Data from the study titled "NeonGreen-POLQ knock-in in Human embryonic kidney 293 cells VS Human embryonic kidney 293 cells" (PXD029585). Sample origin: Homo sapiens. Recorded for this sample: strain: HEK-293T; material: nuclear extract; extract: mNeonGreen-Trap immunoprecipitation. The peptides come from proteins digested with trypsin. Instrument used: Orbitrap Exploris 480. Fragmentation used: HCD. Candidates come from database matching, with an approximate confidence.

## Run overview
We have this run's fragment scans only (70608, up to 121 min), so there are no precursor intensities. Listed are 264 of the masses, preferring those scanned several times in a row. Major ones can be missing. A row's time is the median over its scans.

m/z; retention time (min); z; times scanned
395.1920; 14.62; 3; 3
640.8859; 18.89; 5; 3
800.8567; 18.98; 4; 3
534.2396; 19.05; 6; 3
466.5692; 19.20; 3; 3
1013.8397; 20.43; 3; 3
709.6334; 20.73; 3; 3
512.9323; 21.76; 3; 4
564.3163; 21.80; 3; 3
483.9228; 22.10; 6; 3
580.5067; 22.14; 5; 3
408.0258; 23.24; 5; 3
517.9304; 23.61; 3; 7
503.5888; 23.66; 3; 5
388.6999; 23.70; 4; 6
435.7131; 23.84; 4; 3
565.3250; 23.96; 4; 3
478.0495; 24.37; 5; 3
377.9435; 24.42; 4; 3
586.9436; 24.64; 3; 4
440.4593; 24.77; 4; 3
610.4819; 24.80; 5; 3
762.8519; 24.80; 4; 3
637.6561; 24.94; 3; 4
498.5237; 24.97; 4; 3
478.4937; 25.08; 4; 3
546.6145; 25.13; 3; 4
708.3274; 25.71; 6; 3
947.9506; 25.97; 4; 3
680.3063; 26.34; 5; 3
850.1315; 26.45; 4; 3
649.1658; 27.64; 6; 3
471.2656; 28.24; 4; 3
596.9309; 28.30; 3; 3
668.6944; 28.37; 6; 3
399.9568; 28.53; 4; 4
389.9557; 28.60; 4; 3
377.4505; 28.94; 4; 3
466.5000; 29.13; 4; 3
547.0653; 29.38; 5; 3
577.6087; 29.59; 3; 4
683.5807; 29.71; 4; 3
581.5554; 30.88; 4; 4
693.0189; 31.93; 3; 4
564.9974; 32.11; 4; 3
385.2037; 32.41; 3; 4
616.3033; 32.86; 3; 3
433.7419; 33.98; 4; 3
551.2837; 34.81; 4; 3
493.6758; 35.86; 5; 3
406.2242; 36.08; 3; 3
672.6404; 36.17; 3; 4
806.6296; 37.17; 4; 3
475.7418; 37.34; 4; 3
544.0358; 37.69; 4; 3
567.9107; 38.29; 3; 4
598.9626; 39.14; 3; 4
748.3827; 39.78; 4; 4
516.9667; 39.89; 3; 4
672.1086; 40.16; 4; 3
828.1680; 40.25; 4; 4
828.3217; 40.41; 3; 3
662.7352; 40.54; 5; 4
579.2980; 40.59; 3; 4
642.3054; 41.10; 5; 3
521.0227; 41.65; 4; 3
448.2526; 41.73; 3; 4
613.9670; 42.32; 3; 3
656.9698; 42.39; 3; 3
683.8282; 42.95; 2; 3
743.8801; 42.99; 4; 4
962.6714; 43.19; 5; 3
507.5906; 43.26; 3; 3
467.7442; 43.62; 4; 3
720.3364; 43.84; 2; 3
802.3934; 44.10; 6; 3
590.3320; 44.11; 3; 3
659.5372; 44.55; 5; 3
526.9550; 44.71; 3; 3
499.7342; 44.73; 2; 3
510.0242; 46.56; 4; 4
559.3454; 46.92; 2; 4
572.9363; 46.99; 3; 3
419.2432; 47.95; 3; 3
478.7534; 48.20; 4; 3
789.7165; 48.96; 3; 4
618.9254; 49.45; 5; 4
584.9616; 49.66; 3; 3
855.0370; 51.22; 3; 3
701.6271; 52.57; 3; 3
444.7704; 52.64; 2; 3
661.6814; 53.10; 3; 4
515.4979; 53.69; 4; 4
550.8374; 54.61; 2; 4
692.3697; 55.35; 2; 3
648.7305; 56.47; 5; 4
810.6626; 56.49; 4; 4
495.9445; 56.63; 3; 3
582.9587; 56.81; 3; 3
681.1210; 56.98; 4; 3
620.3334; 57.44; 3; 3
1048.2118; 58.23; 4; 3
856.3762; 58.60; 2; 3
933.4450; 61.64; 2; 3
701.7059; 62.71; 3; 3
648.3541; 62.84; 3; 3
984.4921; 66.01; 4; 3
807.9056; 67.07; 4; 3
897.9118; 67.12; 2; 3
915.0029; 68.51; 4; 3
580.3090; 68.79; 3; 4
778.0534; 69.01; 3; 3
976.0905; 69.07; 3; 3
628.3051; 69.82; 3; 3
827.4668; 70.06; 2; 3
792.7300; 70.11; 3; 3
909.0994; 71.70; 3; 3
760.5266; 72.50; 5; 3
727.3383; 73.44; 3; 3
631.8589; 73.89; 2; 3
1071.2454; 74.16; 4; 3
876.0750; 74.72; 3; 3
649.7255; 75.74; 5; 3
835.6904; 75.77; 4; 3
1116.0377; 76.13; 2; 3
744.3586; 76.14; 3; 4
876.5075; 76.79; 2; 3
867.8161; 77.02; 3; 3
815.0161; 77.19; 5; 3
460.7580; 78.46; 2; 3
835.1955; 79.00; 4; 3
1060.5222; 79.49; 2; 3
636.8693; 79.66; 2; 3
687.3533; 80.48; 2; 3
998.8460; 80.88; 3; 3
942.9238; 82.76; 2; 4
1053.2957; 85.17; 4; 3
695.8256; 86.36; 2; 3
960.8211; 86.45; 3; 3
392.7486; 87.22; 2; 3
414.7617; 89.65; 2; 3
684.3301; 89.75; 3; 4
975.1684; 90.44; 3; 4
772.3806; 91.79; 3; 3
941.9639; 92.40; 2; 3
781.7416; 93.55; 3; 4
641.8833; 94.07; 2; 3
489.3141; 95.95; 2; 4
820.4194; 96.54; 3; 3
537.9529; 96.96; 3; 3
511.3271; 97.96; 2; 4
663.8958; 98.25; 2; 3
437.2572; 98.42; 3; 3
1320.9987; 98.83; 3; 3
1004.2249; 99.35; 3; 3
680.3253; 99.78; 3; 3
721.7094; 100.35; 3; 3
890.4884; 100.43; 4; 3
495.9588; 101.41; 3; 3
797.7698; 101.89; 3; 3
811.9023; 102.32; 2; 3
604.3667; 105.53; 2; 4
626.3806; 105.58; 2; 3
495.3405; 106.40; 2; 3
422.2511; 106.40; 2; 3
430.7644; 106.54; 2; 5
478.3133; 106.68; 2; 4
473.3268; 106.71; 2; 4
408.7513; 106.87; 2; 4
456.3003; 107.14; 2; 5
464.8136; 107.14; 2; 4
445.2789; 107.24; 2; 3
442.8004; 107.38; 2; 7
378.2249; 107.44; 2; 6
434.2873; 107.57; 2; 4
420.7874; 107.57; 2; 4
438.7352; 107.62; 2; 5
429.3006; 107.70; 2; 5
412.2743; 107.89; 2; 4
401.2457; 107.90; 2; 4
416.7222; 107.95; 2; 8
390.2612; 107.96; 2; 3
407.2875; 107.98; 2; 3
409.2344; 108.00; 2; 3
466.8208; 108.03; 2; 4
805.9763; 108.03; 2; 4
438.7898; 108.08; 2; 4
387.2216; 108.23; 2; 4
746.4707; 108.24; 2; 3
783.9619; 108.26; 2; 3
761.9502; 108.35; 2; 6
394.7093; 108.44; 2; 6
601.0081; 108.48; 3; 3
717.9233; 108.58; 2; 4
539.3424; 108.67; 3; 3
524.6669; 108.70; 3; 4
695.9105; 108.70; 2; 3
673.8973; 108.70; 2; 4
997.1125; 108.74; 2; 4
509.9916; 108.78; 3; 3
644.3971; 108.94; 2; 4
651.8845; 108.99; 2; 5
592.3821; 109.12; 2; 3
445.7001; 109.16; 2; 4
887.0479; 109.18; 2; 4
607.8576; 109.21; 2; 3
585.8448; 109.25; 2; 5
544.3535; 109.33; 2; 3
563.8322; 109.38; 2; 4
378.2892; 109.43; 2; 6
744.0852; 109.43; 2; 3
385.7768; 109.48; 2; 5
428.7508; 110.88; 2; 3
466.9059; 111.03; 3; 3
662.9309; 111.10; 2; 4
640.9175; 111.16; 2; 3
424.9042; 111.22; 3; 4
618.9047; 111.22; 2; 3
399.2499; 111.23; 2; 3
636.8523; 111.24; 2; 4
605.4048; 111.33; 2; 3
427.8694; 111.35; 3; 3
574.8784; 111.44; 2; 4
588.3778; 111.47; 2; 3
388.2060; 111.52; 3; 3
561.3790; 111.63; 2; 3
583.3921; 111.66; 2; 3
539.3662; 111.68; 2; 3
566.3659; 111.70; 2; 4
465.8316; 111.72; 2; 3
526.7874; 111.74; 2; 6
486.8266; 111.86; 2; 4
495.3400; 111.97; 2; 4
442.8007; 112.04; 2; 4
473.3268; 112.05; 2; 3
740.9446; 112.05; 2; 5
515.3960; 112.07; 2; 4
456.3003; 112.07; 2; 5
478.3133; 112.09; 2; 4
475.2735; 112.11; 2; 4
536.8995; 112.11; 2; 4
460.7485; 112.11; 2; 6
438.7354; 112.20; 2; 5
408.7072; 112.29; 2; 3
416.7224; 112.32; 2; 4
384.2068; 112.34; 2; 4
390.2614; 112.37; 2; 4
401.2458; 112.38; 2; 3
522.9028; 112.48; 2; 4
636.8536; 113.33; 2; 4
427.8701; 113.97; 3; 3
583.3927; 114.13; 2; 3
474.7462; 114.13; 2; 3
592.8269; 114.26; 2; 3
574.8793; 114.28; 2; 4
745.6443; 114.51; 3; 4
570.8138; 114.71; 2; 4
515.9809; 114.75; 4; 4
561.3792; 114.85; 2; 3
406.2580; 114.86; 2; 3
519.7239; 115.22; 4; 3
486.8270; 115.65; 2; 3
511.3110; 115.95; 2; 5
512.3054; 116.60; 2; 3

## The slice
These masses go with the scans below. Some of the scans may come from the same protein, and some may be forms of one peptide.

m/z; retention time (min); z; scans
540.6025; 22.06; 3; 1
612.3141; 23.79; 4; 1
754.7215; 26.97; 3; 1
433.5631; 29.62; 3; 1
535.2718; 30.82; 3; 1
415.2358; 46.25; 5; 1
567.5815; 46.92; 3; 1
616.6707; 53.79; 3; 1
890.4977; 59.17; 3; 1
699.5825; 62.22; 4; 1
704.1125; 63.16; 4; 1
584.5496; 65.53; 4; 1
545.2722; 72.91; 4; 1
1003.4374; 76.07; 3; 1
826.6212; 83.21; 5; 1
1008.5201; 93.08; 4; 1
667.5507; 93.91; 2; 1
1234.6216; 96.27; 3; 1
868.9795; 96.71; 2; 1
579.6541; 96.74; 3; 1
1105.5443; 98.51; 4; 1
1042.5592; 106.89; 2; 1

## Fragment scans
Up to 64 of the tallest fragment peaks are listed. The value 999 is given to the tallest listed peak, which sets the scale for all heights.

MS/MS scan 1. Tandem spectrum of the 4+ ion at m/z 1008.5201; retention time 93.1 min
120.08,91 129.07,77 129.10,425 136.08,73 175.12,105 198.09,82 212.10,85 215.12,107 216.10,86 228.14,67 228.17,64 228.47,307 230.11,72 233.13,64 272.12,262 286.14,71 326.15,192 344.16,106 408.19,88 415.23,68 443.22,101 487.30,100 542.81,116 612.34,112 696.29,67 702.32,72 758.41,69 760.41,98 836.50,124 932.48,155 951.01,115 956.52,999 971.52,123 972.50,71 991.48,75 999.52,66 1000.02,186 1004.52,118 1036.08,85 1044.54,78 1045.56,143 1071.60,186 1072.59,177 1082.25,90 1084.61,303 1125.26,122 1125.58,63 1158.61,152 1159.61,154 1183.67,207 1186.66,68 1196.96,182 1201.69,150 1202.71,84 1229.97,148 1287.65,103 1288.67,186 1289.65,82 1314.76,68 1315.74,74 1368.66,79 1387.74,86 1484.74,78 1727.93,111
First choice: GGTQVDTEIEEKDEETKAFEALLSNIVKPVASDIQAR (90%)
Peak identities:
120.08  immonium F
175.12  y1
198.09  b3-H2O
216.10  b3
326.15  b4-H2O
344.16  b4
415.23  a5
443.22  b5
487.30  y4
542.81  y10^2
760.41  y7
956.52  y9
1036.08  y19^2
1071.60  y20^2
1084.61  y10
1158.61  y31^3
1183.67  y11
1196.96  y32^3
1229.97  y33^3

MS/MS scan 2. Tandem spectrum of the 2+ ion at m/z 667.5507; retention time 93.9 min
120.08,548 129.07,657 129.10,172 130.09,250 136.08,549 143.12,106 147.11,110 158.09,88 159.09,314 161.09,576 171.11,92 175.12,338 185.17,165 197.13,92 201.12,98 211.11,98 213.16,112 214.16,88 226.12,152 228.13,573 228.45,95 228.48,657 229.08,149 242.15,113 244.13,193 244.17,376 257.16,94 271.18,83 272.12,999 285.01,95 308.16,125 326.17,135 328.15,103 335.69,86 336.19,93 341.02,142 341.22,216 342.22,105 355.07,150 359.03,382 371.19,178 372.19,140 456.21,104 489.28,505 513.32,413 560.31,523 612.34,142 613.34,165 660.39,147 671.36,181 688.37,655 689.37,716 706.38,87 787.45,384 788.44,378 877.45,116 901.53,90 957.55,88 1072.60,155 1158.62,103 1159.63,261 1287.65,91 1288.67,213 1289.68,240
First choice: unidentified

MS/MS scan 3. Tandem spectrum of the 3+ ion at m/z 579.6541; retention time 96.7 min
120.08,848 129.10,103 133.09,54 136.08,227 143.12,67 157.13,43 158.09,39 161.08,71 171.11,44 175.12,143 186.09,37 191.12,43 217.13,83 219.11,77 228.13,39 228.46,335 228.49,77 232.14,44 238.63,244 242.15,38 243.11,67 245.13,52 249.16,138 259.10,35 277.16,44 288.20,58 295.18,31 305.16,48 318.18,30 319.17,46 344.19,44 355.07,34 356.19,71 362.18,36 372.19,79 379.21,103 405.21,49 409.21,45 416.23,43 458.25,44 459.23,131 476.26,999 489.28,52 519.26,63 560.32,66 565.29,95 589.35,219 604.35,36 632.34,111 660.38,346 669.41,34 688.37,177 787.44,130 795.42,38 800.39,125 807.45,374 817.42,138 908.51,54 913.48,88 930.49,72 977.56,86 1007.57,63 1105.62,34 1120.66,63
First choice: YIQNLQGLFALPFGR (99%)
Peak identities:
120.08  immonium F
136.08  immonium Y
143.12  int(GL-CO)
158.09  y1-NH3
171.11  int(GL)
175.12  y1
186.09  int(QG)
191.12  int(FA-CO)
217.13  int(PF-CO)
219.11  int(FA)
228.13  int(NL)
232.14  y2
238.63  y4^2
242.15  int(IQ)
243.11  int(QN)
245.13  int(PF)
249.16  a2
277.16  b2
295.18  y5^2
318.18  int(GLF)
356.19  int(IQN)
362.18  y3-NH3
379.21  y3
405.21  b3
458.25  y4-H2O
459.23  y4-NH3
476.26  y4
489.28  y9^2
519.26  b4
589.35  y5
632.34  b5
660.38  y6
787.44  y14^2
800.39  b7-NH3
807.45  y7
817.42  b7
913.48  b8-NH3
977.56  y9
1105.62  y10
Likely interfering peptide: GMGGAFVLVLYDEIKK (3+), giving y6 795.42, y7 908.51, y8 1007.57, y9 1120.66

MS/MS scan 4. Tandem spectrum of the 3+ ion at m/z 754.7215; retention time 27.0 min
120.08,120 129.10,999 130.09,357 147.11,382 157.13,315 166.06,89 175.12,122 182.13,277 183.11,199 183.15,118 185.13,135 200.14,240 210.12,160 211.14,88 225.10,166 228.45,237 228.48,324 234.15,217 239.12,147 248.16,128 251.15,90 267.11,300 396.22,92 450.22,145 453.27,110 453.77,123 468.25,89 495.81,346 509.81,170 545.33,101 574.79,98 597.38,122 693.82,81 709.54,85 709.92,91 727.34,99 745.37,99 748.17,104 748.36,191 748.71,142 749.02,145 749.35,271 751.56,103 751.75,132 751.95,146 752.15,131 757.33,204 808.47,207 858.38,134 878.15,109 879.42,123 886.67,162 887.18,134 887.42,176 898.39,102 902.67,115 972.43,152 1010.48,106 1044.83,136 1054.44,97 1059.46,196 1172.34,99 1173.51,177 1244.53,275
First choice: AIQRKPNPLANSNTSGYSESK (99%)
Peak identities:
129.10  y1-H2O
130.09  y1-NH3
147.11  y1
157.13  a2
185.13  b2
234.15  y2
396.22  b7-NH3^2
450.22  y4
453.27  b8^2
453.77  b8^2 iso1
509.81  b9^2
545.33  b10^2
597.38  b5
748.71  precursor-H2O^3
757.33  y7
808.47  b7
858.38  y8
972.43  y9
1059.46  y10
1173.51  y11
1244.53  y12

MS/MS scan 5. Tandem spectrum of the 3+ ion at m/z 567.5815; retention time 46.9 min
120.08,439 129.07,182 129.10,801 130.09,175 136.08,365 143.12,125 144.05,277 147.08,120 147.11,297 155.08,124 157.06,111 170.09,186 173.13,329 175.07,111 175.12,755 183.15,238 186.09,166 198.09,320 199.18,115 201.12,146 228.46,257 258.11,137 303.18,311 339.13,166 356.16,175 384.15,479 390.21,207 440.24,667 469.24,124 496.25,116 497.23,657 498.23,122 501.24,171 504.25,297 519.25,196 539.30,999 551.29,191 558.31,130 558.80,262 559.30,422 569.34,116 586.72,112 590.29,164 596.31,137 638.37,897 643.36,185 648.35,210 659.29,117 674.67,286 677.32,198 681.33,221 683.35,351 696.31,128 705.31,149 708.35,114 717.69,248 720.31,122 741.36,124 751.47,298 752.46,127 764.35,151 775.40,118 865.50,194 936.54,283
First choice: AGYDGESIGNCPFSQR (90%)
Peak identities:
120.08  immonium F
129.07  b2
136.08  immonium Y
175.12  y1
303.18  y2
390.21  y3
696.31  y13-H2O^2
705.31  y13^2
720.31  y6-NH3

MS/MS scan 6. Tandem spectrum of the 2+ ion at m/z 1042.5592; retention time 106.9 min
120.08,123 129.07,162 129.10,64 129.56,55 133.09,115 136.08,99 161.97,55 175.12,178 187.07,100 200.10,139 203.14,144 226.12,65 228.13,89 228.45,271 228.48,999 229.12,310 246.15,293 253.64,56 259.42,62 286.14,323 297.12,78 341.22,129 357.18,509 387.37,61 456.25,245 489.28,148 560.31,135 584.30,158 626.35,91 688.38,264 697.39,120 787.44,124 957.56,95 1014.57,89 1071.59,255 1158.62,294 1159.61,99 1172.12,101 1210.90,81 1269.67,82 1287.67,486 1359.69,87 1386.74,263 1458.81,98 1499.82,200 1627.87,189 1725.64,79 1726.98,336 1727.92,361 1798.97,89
First choice: none found

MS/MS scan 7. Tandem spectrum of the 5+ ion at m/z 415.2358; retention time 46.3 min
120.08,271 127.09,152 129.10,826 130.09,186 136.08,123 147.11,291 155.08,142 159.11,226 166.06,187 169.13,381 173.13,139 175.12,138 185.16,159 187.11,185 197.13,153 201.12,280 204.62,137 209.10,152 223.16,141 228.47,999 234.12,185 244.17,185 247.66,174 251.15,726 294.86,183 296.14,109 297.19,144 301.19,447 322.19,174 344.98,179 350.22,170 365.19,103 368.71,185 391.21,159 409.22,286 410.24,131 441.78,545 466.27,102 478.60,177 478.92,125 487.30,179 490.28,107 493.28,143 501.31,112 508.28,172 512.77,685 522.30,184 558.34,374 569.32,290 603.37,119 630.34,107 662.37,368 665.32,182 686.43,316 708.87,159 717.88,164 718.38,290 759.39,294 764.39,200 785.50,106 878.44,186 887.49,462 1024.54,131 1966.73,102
First choice: no confident match

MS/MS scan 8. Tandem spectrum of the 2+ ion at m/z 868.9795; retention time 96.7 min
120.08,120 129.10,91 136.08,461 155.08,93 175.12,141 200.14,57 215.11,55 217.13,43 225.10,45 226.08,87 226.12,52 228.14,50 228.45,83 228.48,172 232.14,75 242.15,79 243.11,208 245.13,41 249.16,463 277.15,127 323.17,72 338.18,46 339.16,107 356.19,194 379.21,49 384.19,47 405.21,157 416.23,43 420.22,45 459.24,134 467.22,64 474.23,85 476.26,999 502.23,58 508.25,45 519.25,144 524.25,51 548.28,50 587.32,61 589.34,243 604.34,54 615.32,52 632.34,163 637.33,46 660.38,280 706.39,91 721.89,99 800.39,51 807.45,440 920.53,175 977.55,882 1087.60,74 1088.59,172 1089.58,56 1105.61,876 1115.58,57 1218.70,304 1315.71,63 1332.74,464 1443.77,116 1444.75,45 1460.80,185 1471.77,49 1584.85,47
The same neutral mass as scan 3, in a different charge state and at about the same time. The peaks in common include scan 3's y2, y3, y4, y5, y6, y7, y9 and y10.
First choice: YIQNLQGLFALPFGR (99%)
Peak identities:
120.08  immonium F
136.08  immonium Y
175.12  y1
200.14  int(NL-CO)
215.11  y2-NH3
217.13  int(PF-CO)
228.14  int(NL)
232.14  y2
242.15  int(IQ)
243.11  int(QN)
245.13  int(PF)
249.16  a2
277.15  b2
356.19  int(IQN)
379.21  y3
405.21  b3
459.24  y4-NH3
476.26  y4
502.23  b4-NH3
519.25  b4
589.34  y5
604.34  a5
615.32  b5-NH3
632.34  b5
660.38  y6
800.39  b7-NH3
807.45  y7
920.53  y8
977.55  y9
1088.59  y10-NH3
1105.61  y10
1218.70  y11
1315.71  y12-NH3
1332.74  y12
1443.77  y13-NH3
1460.80  y13

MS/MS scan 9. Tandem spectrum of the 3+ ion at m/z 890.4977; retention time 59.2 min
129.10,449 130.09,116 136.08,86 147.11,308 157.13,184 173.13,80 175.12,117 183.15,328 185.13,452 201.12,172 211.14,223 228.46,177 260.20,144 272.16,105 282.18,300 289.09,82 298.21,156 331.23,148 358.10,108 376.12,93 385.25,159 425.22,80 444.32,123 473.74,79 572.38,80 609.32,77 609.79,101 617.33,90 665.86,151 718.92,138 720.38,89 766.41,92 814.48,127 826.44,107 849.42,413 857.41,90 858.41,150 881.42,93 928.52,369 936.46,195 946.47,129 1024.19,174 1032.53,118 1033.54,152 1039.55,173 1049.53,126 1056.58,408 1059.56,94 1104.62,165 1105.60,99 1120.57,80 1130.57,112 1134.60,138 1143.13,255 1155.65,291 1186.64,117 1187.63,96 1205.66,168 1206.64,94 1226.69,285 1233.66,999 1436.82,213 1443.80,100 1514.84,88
First choice: LALSPSPRNPAEPIAVQNNQQLALK (99%)
Peak identities:
129.10  y1-H2O
130.09  y1-NH3
147.11  y1
157.13  a2
173.13  int(LS-CO)
183.15  int(PI-CO)
185.13  b2
201.12  int(LS)
211.14  int(PI)
260.20  y2
272.16  int(ALS)
282.18  int(PIA)
298.21  b3
331.23  y3
385.25  b4
444.32  y4
572.38  y5
617.33  b12^2
665.86  b13^2
718.92  y13^2
814.48  y7
928.52  y8
1039.55  y9-NH3
1056.58  y9
1104.62  b11
1134.60  y21-NH3^2
1143.13  y21^2
1155.65  y10
1186.64  y22^2
1205.66  b23^2
1226.69  y11
1233.66  b12
1436.82  y13
1443.80  b14
1514.84  b15

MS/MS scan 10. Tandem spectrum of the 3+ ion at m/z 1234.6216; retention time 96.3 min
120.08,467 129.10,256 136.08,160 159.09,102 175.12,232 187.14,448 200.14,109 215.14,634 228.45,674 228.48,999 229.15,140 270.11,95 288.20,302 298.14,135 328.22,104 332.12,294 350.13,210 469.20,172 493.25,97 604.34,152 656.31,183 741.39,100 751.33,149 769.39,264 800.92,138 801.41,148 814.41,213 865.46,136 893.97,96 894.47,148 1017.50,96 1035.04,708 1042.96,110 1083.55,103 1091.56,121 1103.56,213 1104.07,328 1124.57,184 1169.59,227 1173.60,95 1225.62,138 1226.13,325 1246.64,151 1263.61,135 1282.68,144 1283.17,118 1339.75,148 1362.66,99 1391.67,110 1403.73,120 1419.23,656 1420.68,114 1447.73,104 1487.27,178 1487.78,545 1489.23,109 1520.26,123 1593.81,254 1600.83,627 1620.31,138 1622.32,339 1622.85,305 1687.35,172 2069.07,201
First choice: DSFISNSLPTFFYIPQQDPLKTNSQLDTSIQR with an M+1 precursor (85%)
Peak identities:
120.08  immonium F
136.08  immonium Y
175.12  y1
332.12  b3-H2O
350.13  b3
469.20  int(PQQD)
493.25  int(PTFF)
604.34  y5
656.31  int(PTFFY)
751.33  b7
769.39  int(PTFFYI)
1035.04  y18^2
1091.56  y19^2
1246.64  y21^2
1362.66  b24-NH3^2
1419.23  y24^2
2069.07  y18

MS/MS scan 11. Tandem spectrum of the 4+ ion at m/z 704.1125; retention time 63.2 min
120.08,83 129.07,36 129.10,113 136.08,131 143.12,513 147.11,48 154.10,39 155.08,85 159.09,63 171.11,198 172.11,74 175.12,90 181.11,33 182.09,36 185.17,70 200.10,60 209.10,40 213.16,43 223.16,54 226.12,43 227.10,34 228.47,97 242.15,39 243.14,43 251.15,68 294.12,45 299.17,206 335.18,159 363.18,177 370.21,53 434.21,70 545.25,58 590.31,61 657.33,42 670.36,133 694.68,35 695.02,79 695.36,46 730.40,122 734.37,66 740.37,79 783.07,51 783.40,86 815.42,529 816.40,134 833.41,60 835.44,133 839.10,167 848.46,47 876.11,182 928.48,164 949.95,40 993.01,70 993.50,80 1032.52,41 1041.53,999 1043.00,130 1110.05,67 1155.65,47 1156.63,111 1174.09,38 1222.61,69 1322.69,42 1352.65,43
First choice: GLQAPGAHPEWGSSVPLRQDLWQQR (99%)
Peak identities:
129.07  int(GA)
143.12  a2
155.08  int(PG)
159.09  immonium W
171.11  b2
172.11  int(QA-CO)
175.12  y1
181.11  int(AH-CO)
200.10  int(QA)
209.10  int(AH)
226.12  int(APG)
227.10  int(PE)
242.15  int(LQ)
299.17  b3
363.18  int(PGAH)
370.21  b4
670.36  y10^2
694.68  y17^3
695.02  y17^3 iso1
730.40  y5
740.37  y18^3
783.07  y20^3
783.40  y20^3 iso1
815.42  y21^3
835.44  y14^2
839.10  y22^3
928.48  y15^2
993.01  y16^2
1032.52  y17-H2O^2
1041.53  y17^2
1110.05  y18^2
1174.09  y20^2
1222.61  y21^2
1322.69  y10-NH3

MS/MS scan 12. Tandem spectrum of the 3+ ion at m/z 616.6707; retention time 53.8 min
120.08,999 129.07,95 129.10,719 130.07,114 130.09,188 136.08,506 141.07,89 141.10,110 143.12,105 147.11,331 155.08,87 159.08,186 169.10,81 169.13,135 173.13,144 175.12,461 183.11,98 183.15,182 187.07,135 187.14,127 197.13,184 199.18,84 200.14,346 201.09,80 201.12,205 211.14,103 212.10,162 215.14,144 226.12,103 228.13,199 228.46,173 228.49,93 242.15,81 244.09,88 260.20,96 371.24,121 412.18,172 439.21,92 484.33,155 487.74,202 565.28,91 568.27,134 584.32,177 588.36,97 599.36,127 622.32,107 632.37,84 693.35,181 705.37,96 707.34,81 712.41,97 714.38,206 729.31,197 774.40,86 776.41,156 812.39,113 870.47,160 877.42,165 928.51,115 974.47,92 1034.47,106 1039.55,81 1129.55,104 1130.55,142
Compared with scan 9, the neutral mass is about 821.48 Da lighter. Shared peaks include scan 9's y1, y2 and y8. Moved by the same mass: scan 9's b12 to 412.18 (b4 here), b14 to 622.32 (b6 here), b15 to 693.35 (b7 here).
First choice: NPAEPIAVQNNQQLALK (90%)
Peak identities:
129.10  y1-H2O
130.09  y1-NH3
147.11  y1
212.10  b2
260.20  y2
412.18  b4
622.32  b6
693.35  b7
774.40  b8-H2O
928.51  y8
1039.55  y9-NH3
1130.55  b11-H2O

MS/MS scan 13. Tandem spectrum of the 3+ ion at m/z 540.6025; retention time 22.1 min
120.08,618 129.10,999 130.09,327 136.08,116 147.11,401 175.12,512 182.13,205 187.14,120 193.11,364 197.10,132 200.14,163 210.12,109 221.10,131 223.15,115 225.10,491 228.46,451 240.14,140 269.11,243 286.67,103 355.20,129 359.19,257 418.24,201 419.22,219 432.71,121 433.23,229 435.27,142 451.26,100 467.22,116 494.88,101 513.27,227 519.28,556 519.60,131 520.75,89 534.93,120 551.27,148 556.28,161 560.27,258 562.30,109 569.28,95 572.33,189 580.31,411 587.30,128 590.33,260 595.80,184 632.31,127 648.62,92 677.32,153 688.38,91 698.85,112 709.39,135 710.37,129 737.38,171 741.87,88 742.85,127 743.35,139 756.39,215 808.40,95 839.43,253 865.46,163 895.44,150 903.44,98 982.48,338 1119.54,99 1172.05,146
First choice: HSLLEHM[Oxidation]SLHSGQK (99%)
Peak identities:
129.10  y1-H2O
130.09  y1-NH3
147.11  y1
197.10  a2
225.10  b2
359.19  b6^2
419.22  y4
432.71  b7^2
451.26  b4
467.22  b8-H2O^2
520.75  y9^2
534.93  precursor-NH3^3
556.28  y5
562.30  b5-H2O
580.31  b5
741.87  y13^2
756.39  y7
839.43  y8-CH4SO
903.44  y8
Likely interfering peptide: HMYAHSGEHHLFR (3+), giving y1 175.12, b2 269.11, y3 435.27, y4 572.33, y5 709.39, y8 982.48, y9 1119.54

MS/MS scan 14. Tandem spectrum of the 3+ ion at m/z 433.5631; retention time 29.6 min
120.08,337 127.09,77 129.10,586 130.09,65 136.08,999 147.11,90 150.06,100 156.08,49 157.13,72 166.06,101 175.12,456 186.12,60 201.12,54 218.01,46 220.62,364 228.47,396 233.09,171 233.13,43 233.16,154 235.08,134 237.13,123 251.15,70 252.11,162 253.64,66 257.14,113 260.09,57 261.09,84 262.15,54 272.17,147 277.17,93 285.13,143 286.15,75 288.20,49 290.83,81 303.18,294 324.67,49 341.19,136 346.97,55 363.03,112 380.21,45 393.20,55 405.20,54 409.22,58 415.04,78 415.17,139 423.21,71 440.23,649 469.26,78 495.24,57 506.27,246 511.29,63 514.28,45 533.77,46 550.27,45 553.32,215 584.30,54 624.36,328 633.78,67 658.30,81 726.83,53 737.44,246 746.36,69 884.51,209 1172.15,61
First choice: YNHFLAIHQR (99%)
Peak identities:
120.08  immonium F
136.08  immonium Y
175.12  y1
220.62  y3^2
251.15  int(IH)
252.11  int(NH)
257.14  int(HF-CO)
261.09  b2-NH3
277.17  y4^2
285.13  int(HF)
286.15  y2-NH3
303.18  y2
341.19  y8^3
415.17  b3
423.21  y3-NH3
440.23  y3
469.26  int(HFLA)
511.29  y8^2
553.32  y4
624.36  y5
658.30  b5-NH3
737.44  y6
746.36  b6
884.51  y7

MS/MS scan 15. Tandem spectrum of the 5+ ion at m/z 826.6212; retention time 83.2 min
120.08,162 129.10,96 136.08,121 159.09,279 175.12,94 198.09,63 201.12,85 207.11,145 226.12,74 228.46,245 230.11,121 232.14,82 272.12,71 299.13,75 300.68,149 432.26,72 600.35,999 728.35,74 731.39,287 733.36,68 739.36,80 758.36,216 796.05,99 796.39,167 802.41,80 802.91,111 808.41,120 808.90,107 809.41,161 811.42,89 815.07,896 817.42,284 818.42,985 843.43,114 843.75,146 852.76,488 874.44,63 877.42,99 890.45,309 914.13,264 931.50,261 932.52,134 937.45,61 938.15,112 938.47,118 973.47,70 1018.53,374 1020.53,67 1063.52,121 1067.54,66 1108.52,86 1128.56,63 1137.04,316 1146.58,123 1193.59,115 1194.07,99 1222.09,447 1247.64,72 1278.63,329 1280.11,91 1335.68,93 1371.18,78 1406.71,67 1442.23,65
First choice: not identified

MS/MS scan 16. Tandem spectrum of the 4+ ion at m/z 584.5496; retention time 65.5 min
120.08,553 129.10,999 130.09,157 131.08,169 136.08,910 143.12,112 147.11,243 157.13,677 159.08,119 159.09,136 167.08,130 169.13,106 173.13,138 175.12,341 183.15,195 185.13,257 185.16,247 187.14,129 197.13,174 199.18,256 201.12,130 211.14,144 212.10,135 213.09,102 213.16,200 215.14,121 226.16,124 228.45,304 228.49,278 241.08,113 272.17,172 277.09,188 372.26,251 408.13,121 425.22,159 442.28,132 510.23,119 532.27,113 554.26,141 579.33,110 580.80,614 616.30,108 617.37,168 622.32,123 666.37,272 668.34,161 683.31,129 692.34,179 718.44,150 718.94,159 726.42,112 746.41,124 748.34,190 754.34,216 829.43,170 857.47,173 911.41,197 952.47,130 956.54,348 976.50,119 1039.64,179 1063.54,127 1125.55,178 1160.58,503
First choice: RMMSVYNHVLEEVESLNRK with an M+1 precursor (65%)
Peak identities:
129.10  y1-H2O
130.09  y1-NH3
136.08  immonium Y
147.11  y1
510.23  b8^2
616.30  b10^2
617.37  y5
746.41  y6

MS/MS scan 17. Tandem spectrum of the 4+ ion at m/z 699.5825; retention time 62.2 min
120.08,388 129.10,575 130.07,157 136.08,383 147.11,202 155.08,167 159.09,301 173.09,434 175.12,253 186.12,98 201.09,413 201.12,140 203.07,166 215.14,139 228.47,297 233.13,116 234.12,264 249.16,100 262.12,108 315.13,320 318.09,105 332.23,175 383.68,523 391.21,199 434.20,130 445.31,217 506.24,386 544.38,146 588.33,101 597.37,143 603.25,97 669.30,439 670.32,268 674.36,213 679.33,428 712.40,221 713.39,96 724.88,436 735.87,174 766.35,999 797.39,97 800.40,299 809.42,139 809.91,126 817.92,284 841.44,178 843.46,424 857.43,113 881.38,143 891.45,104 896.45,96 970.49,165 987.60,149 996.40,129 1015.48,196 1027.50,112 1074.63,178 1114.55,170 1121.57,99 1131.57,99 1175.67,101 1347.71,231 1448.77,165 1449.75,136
First choice: VRVLEDEEGSKDIELSDDPYDCIR (99%)
Peak identities:
120.08  b2-NH3^2
136.08  immonium Y
175.12  y1
201.12  int(LS)
203.07  int(SD)
318.09  int(SDD)
383.68  y6^2
391.21  y3
506.24  y4
597.37  b5
669.30  y5
679.33  b12^2
712.40  b6
735.87  b13^2
766.35  y6
800.40  b14^2
841.44  b7
881.38  y7
891.45  b16-H2O^2
970.49  b8
996.40  y8
1015.48  b18^2
1027.50  b9
Likely interfering peptide: AENFWTGDTSSDQLVLGKK (3+), giving y1 147.11, b2 201.09, b3 315.13, y3 332.23, y4 445.31, y11 1175.67, y13 1347.71

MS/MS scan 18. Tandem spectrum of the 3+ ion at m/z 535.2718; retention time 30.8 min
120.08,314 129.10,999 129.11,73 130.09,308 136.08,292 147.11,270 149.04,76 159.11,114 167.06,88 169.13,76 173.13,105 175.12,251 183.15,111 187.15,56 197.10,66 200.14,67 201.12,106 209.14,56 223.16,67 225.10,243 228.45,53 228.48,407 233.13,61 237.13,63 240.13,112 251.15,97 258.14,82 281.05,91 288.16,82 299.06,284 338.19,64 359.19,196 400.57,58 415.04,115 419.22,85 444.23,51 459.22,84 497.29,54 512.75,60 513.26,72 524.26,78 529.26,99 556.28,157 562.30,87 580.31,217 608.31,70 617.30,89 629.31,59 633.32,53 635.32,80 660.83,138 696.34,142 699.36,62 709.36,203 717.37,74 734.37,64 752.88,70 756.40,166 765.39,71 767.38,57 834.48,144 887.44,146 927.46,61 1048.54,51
Relative to scan 13, the neutral mass is about 15.99 Da lighter. Recurring here: scan 13's b2, b5, b6^2, y1, y4, y5 and y7. Moved by the same mass, divided by the ion's charge: that scan's y8 to 887.44, y9^2 to 512.75.
First choice: HSLLEHMSLHSGQK (99%)
Peak identities:
129.10  y1-H2O
130.09  y1-NH3
147.11  y1
197.10  a2
225.10  b2
258.14  y2-NH3
338.19  b3
359.19  b6^2
419.22  y4
444.23  y8^2
459.22  b8-H2O^2
512.75  y9^2
513.26  y9^2 iso1
529.26  precursor-H2O^3
556.28  y5
562.30  b5-H2O
580.31  b5
699.36  b6-H2O
717.37  b6
756.40  y7
887.44  y8
1048.54  b9

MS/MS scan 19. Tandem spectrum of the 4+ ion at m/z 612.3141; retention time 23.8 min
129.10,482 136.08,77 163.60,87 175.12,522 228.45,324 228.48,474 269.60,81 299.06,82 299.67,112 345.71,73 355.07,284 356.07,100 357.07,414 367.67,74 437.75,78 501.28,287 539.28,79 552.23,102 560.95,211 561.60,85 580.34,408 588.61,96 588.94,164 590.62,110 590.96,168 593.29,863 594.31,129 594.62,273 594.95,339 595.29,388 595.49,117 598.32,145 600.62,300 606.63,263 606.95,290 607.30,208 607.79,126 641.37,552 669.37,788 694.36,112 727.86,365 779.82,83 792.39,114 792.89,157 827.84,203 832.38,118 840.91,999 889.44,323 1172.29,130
First choice: RVASSPAPPEGPSHPREPSTPHR (90%)
Peak identities:
175.12  y1
299.67  b6^2
501.28  b5
560.95  y15^3
593.29  y16^3
598.32  y10-H2O^2
641.37  a7
669.37  b7
694.36  y6
727.86  y13^2
792.39  y14^2
792.89  y14^2 iso1
840.91  y15^2
889.44  y16^2

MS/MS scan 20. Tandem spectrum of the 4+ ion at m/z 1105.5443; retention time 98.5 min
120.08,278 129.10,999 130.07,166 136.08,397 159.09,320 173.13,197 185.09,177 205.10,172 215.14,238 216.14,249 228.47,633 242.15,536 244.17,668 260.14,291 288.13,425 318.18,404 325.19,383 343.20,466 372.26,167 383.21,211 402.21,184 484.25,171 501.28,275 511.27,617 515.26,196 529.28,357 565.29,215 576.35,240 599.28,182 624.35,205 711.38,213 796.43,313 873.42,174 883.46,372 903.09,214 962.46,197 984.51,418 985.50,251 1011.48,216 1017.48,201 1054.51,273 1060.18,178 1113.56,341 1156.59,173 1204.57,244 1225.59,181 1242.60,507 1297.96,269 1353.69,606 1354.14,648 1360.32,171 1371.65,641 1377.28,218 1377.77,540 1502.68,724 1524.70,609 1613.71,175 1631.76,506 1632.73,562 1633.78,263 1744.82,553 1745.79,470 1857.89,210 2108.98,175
First choice: AGITWLSLQWSKPSGTPSDEGISYILEMEEETSGYGFKPK (90%)
Peak identities:
120.08  immonium F
129.10  y1-H2O
136.08  immonium Y
159.09  immonium W
185.09  int(PS)
205.10  int(GF)
215.14  int(IT)
216.14  int(SK)
242.15  b3
244.17  y2
260.14  int(TW-CO)
288.13  int(TW)
325.19  b4-H2O
343.20  b4
372.26  y3
402.21  int(WSK)
484.25  y9-NH3^2
501.28  a5
511.27  b5-H2O
515.26  int(SLQW)
529.28  b5
576.35  y5
624.35  b6-H2O
711.38  b7-H2O
796.43  y7
883.46  y8
984.51  y9
1054.51  y18^2
1113.56  y10
1156.59  b22^2
1225.59  y11-NH3
1242.60  y11
1371.65  y12
1502.68  y13
1524.70  y28^2
1613.71  y14-H2O
1744.82  y15
1857.89  y16

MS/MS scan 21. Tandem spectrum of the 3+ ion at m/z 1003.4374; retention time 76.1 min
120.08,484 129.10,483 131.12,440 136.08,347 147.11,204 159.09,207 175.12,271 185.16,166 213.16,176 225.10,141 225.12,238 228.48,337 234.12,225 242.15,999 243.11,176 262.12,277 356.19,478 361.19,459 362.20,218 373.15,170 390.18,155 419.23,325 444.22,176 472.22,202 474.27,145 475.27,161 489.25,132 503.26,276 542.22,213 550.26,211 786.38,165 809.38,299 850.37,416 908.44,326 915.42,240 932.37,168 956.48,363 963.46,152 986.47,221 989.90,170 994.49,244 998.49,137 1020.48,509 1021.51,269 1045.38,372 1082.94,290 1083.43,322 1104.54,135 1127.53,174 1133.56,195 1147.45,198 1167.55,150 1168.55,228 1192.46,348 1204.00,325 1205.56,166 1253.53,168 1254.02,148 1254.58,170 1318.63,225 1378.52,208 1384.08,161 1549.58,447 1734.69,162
First choice: no peptide assigned

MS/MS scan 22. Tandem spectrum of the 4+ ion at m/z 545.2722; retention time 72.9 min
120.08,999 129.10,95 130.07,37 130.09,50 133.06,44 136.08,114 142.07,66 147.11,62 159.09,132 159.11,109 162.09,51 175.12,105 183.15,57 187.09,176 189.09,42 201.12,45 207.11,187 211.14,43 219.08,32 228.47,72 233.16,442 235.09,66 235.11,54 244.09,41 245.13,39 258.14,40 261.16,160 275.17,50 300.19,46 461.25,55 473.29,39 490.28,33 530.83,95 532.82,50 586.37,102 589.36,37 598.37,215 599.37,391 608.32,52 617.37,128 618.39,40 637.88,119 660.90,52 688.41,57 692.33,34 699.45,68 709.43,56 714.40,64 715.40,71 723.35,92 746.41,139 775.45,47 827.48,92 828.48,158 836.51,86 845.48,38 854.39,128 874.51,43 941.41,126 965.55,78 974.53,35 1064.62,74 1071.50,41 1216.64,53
First choice: MMSVYNHVLEEVESLNRK (90%)
Peak identities:
129.10  y1-H2O
130.09  y1-NH3
136.08  immonium Y
147.11  y1
235.09  a2
300.19  y5-H2O^2
617.37  y5
746.41  y6
827.48  y7-H2O
845.48  y7
974.53  y8
1216.64  y10
Likely interfering peptide: FSMDFWQK (2+), giving b2 235.11, y2 275.17, y3 461.25, y4 608.32, y5 723.35, y6 854.39, y7 941.41

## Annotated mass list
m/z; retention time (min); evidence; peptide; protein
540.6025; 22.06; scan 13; HSLLEHM[Oxidation]SLHSGQK; ZBTB24
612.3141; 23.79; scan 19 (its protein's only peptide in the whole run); RVASSPAPPEGPSHPREPSTPHR; CIT (rests on one peptide)
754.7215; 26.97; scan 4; AIQRKPNPLANSNTSGYSESK; TRIP12
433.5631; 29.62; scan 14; YNHFLAIHQR; ZBTB24
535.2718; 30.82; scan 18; HSLLEHMSLHSGQK; ZBTB24
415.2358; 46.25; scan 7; unknown; -
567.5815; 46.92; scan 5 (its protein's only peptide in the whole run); AGYDGESIGNCPFSQR; CLIC6 (rests on one peptide)
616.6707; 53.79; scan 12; NPAEPIAVQNNQQLALK; INTS7
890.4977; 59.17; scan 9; LALSPSPRNPAEPIAVQNNQQLALK; INTS7
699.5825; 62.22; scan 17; VRVLEDEEGSKDIELSDDPYDCIR; EXOSC7
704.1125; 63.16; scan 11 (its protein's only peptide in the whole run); GLQAPGAHPEWGSSVPLRQDLWQQR; PATZ1 (rests on one peptide)
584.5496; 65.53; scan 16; RMMSVYNHVLEEVESLNRK with an M+1 precursor (uncertain); INTS7, if the peptide is right
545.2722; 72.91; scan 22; MMSVYNHVLEEVESLNRK; INTS7
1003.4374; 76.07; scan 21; unknown; -
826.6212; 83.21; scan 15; unknown; -
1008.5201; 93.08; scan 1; GGTQVDTEIEEKDEETKAFEALLSNIVKPVASDIQAR; FNDC3A
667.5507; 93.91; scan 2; unknown; -
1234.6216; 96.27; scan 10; DSFISNSLPTFFYIPQQDPLKTNSQLDTSIQR with an M+1 precursor; MYO9A
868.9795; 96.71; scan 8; YIQNLQGLFALPFGR; TRIP12
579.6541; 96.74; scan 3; YIQNLQGLFALPFGR; TRIP12
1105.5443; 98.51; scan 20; AGITWLSLQWSKPSGTPSDEGISYILEMEEETSGYGFKPK; FNDC3A
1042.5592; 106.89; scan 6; unknown; -

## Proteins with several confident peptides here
- Scans 1 and 20: 2 peptides of Fibronectin type-III domain-containing protein 3A (FNDC3A, Q9Y2H6). These scans cover residues 244-280 and 478-517 of its 1198 residues.
- Scans 3, 4 and 8: 2 peptides of E3 ubiquitin-protein ligase TRIP12 (TRIP12, Q14669). These scans cover residues 795-815 and 1669-1683 of its 1992 residues.
- Scans 9, 12 and 22: 3 peptides of Integrator complex subunit 7 (INTS7, Q9NVH2). These scans cover residues 748-765 and 806-830 of its 962 residues. Scan 16 may belong here too.
- Scans 13, 14 and 18: 2 peptides of Zinc finger and BTB domain-containing protein 24 (ZBTB24, O43167). These scans cover residues 305-314 and 363-376 of its 697 residues.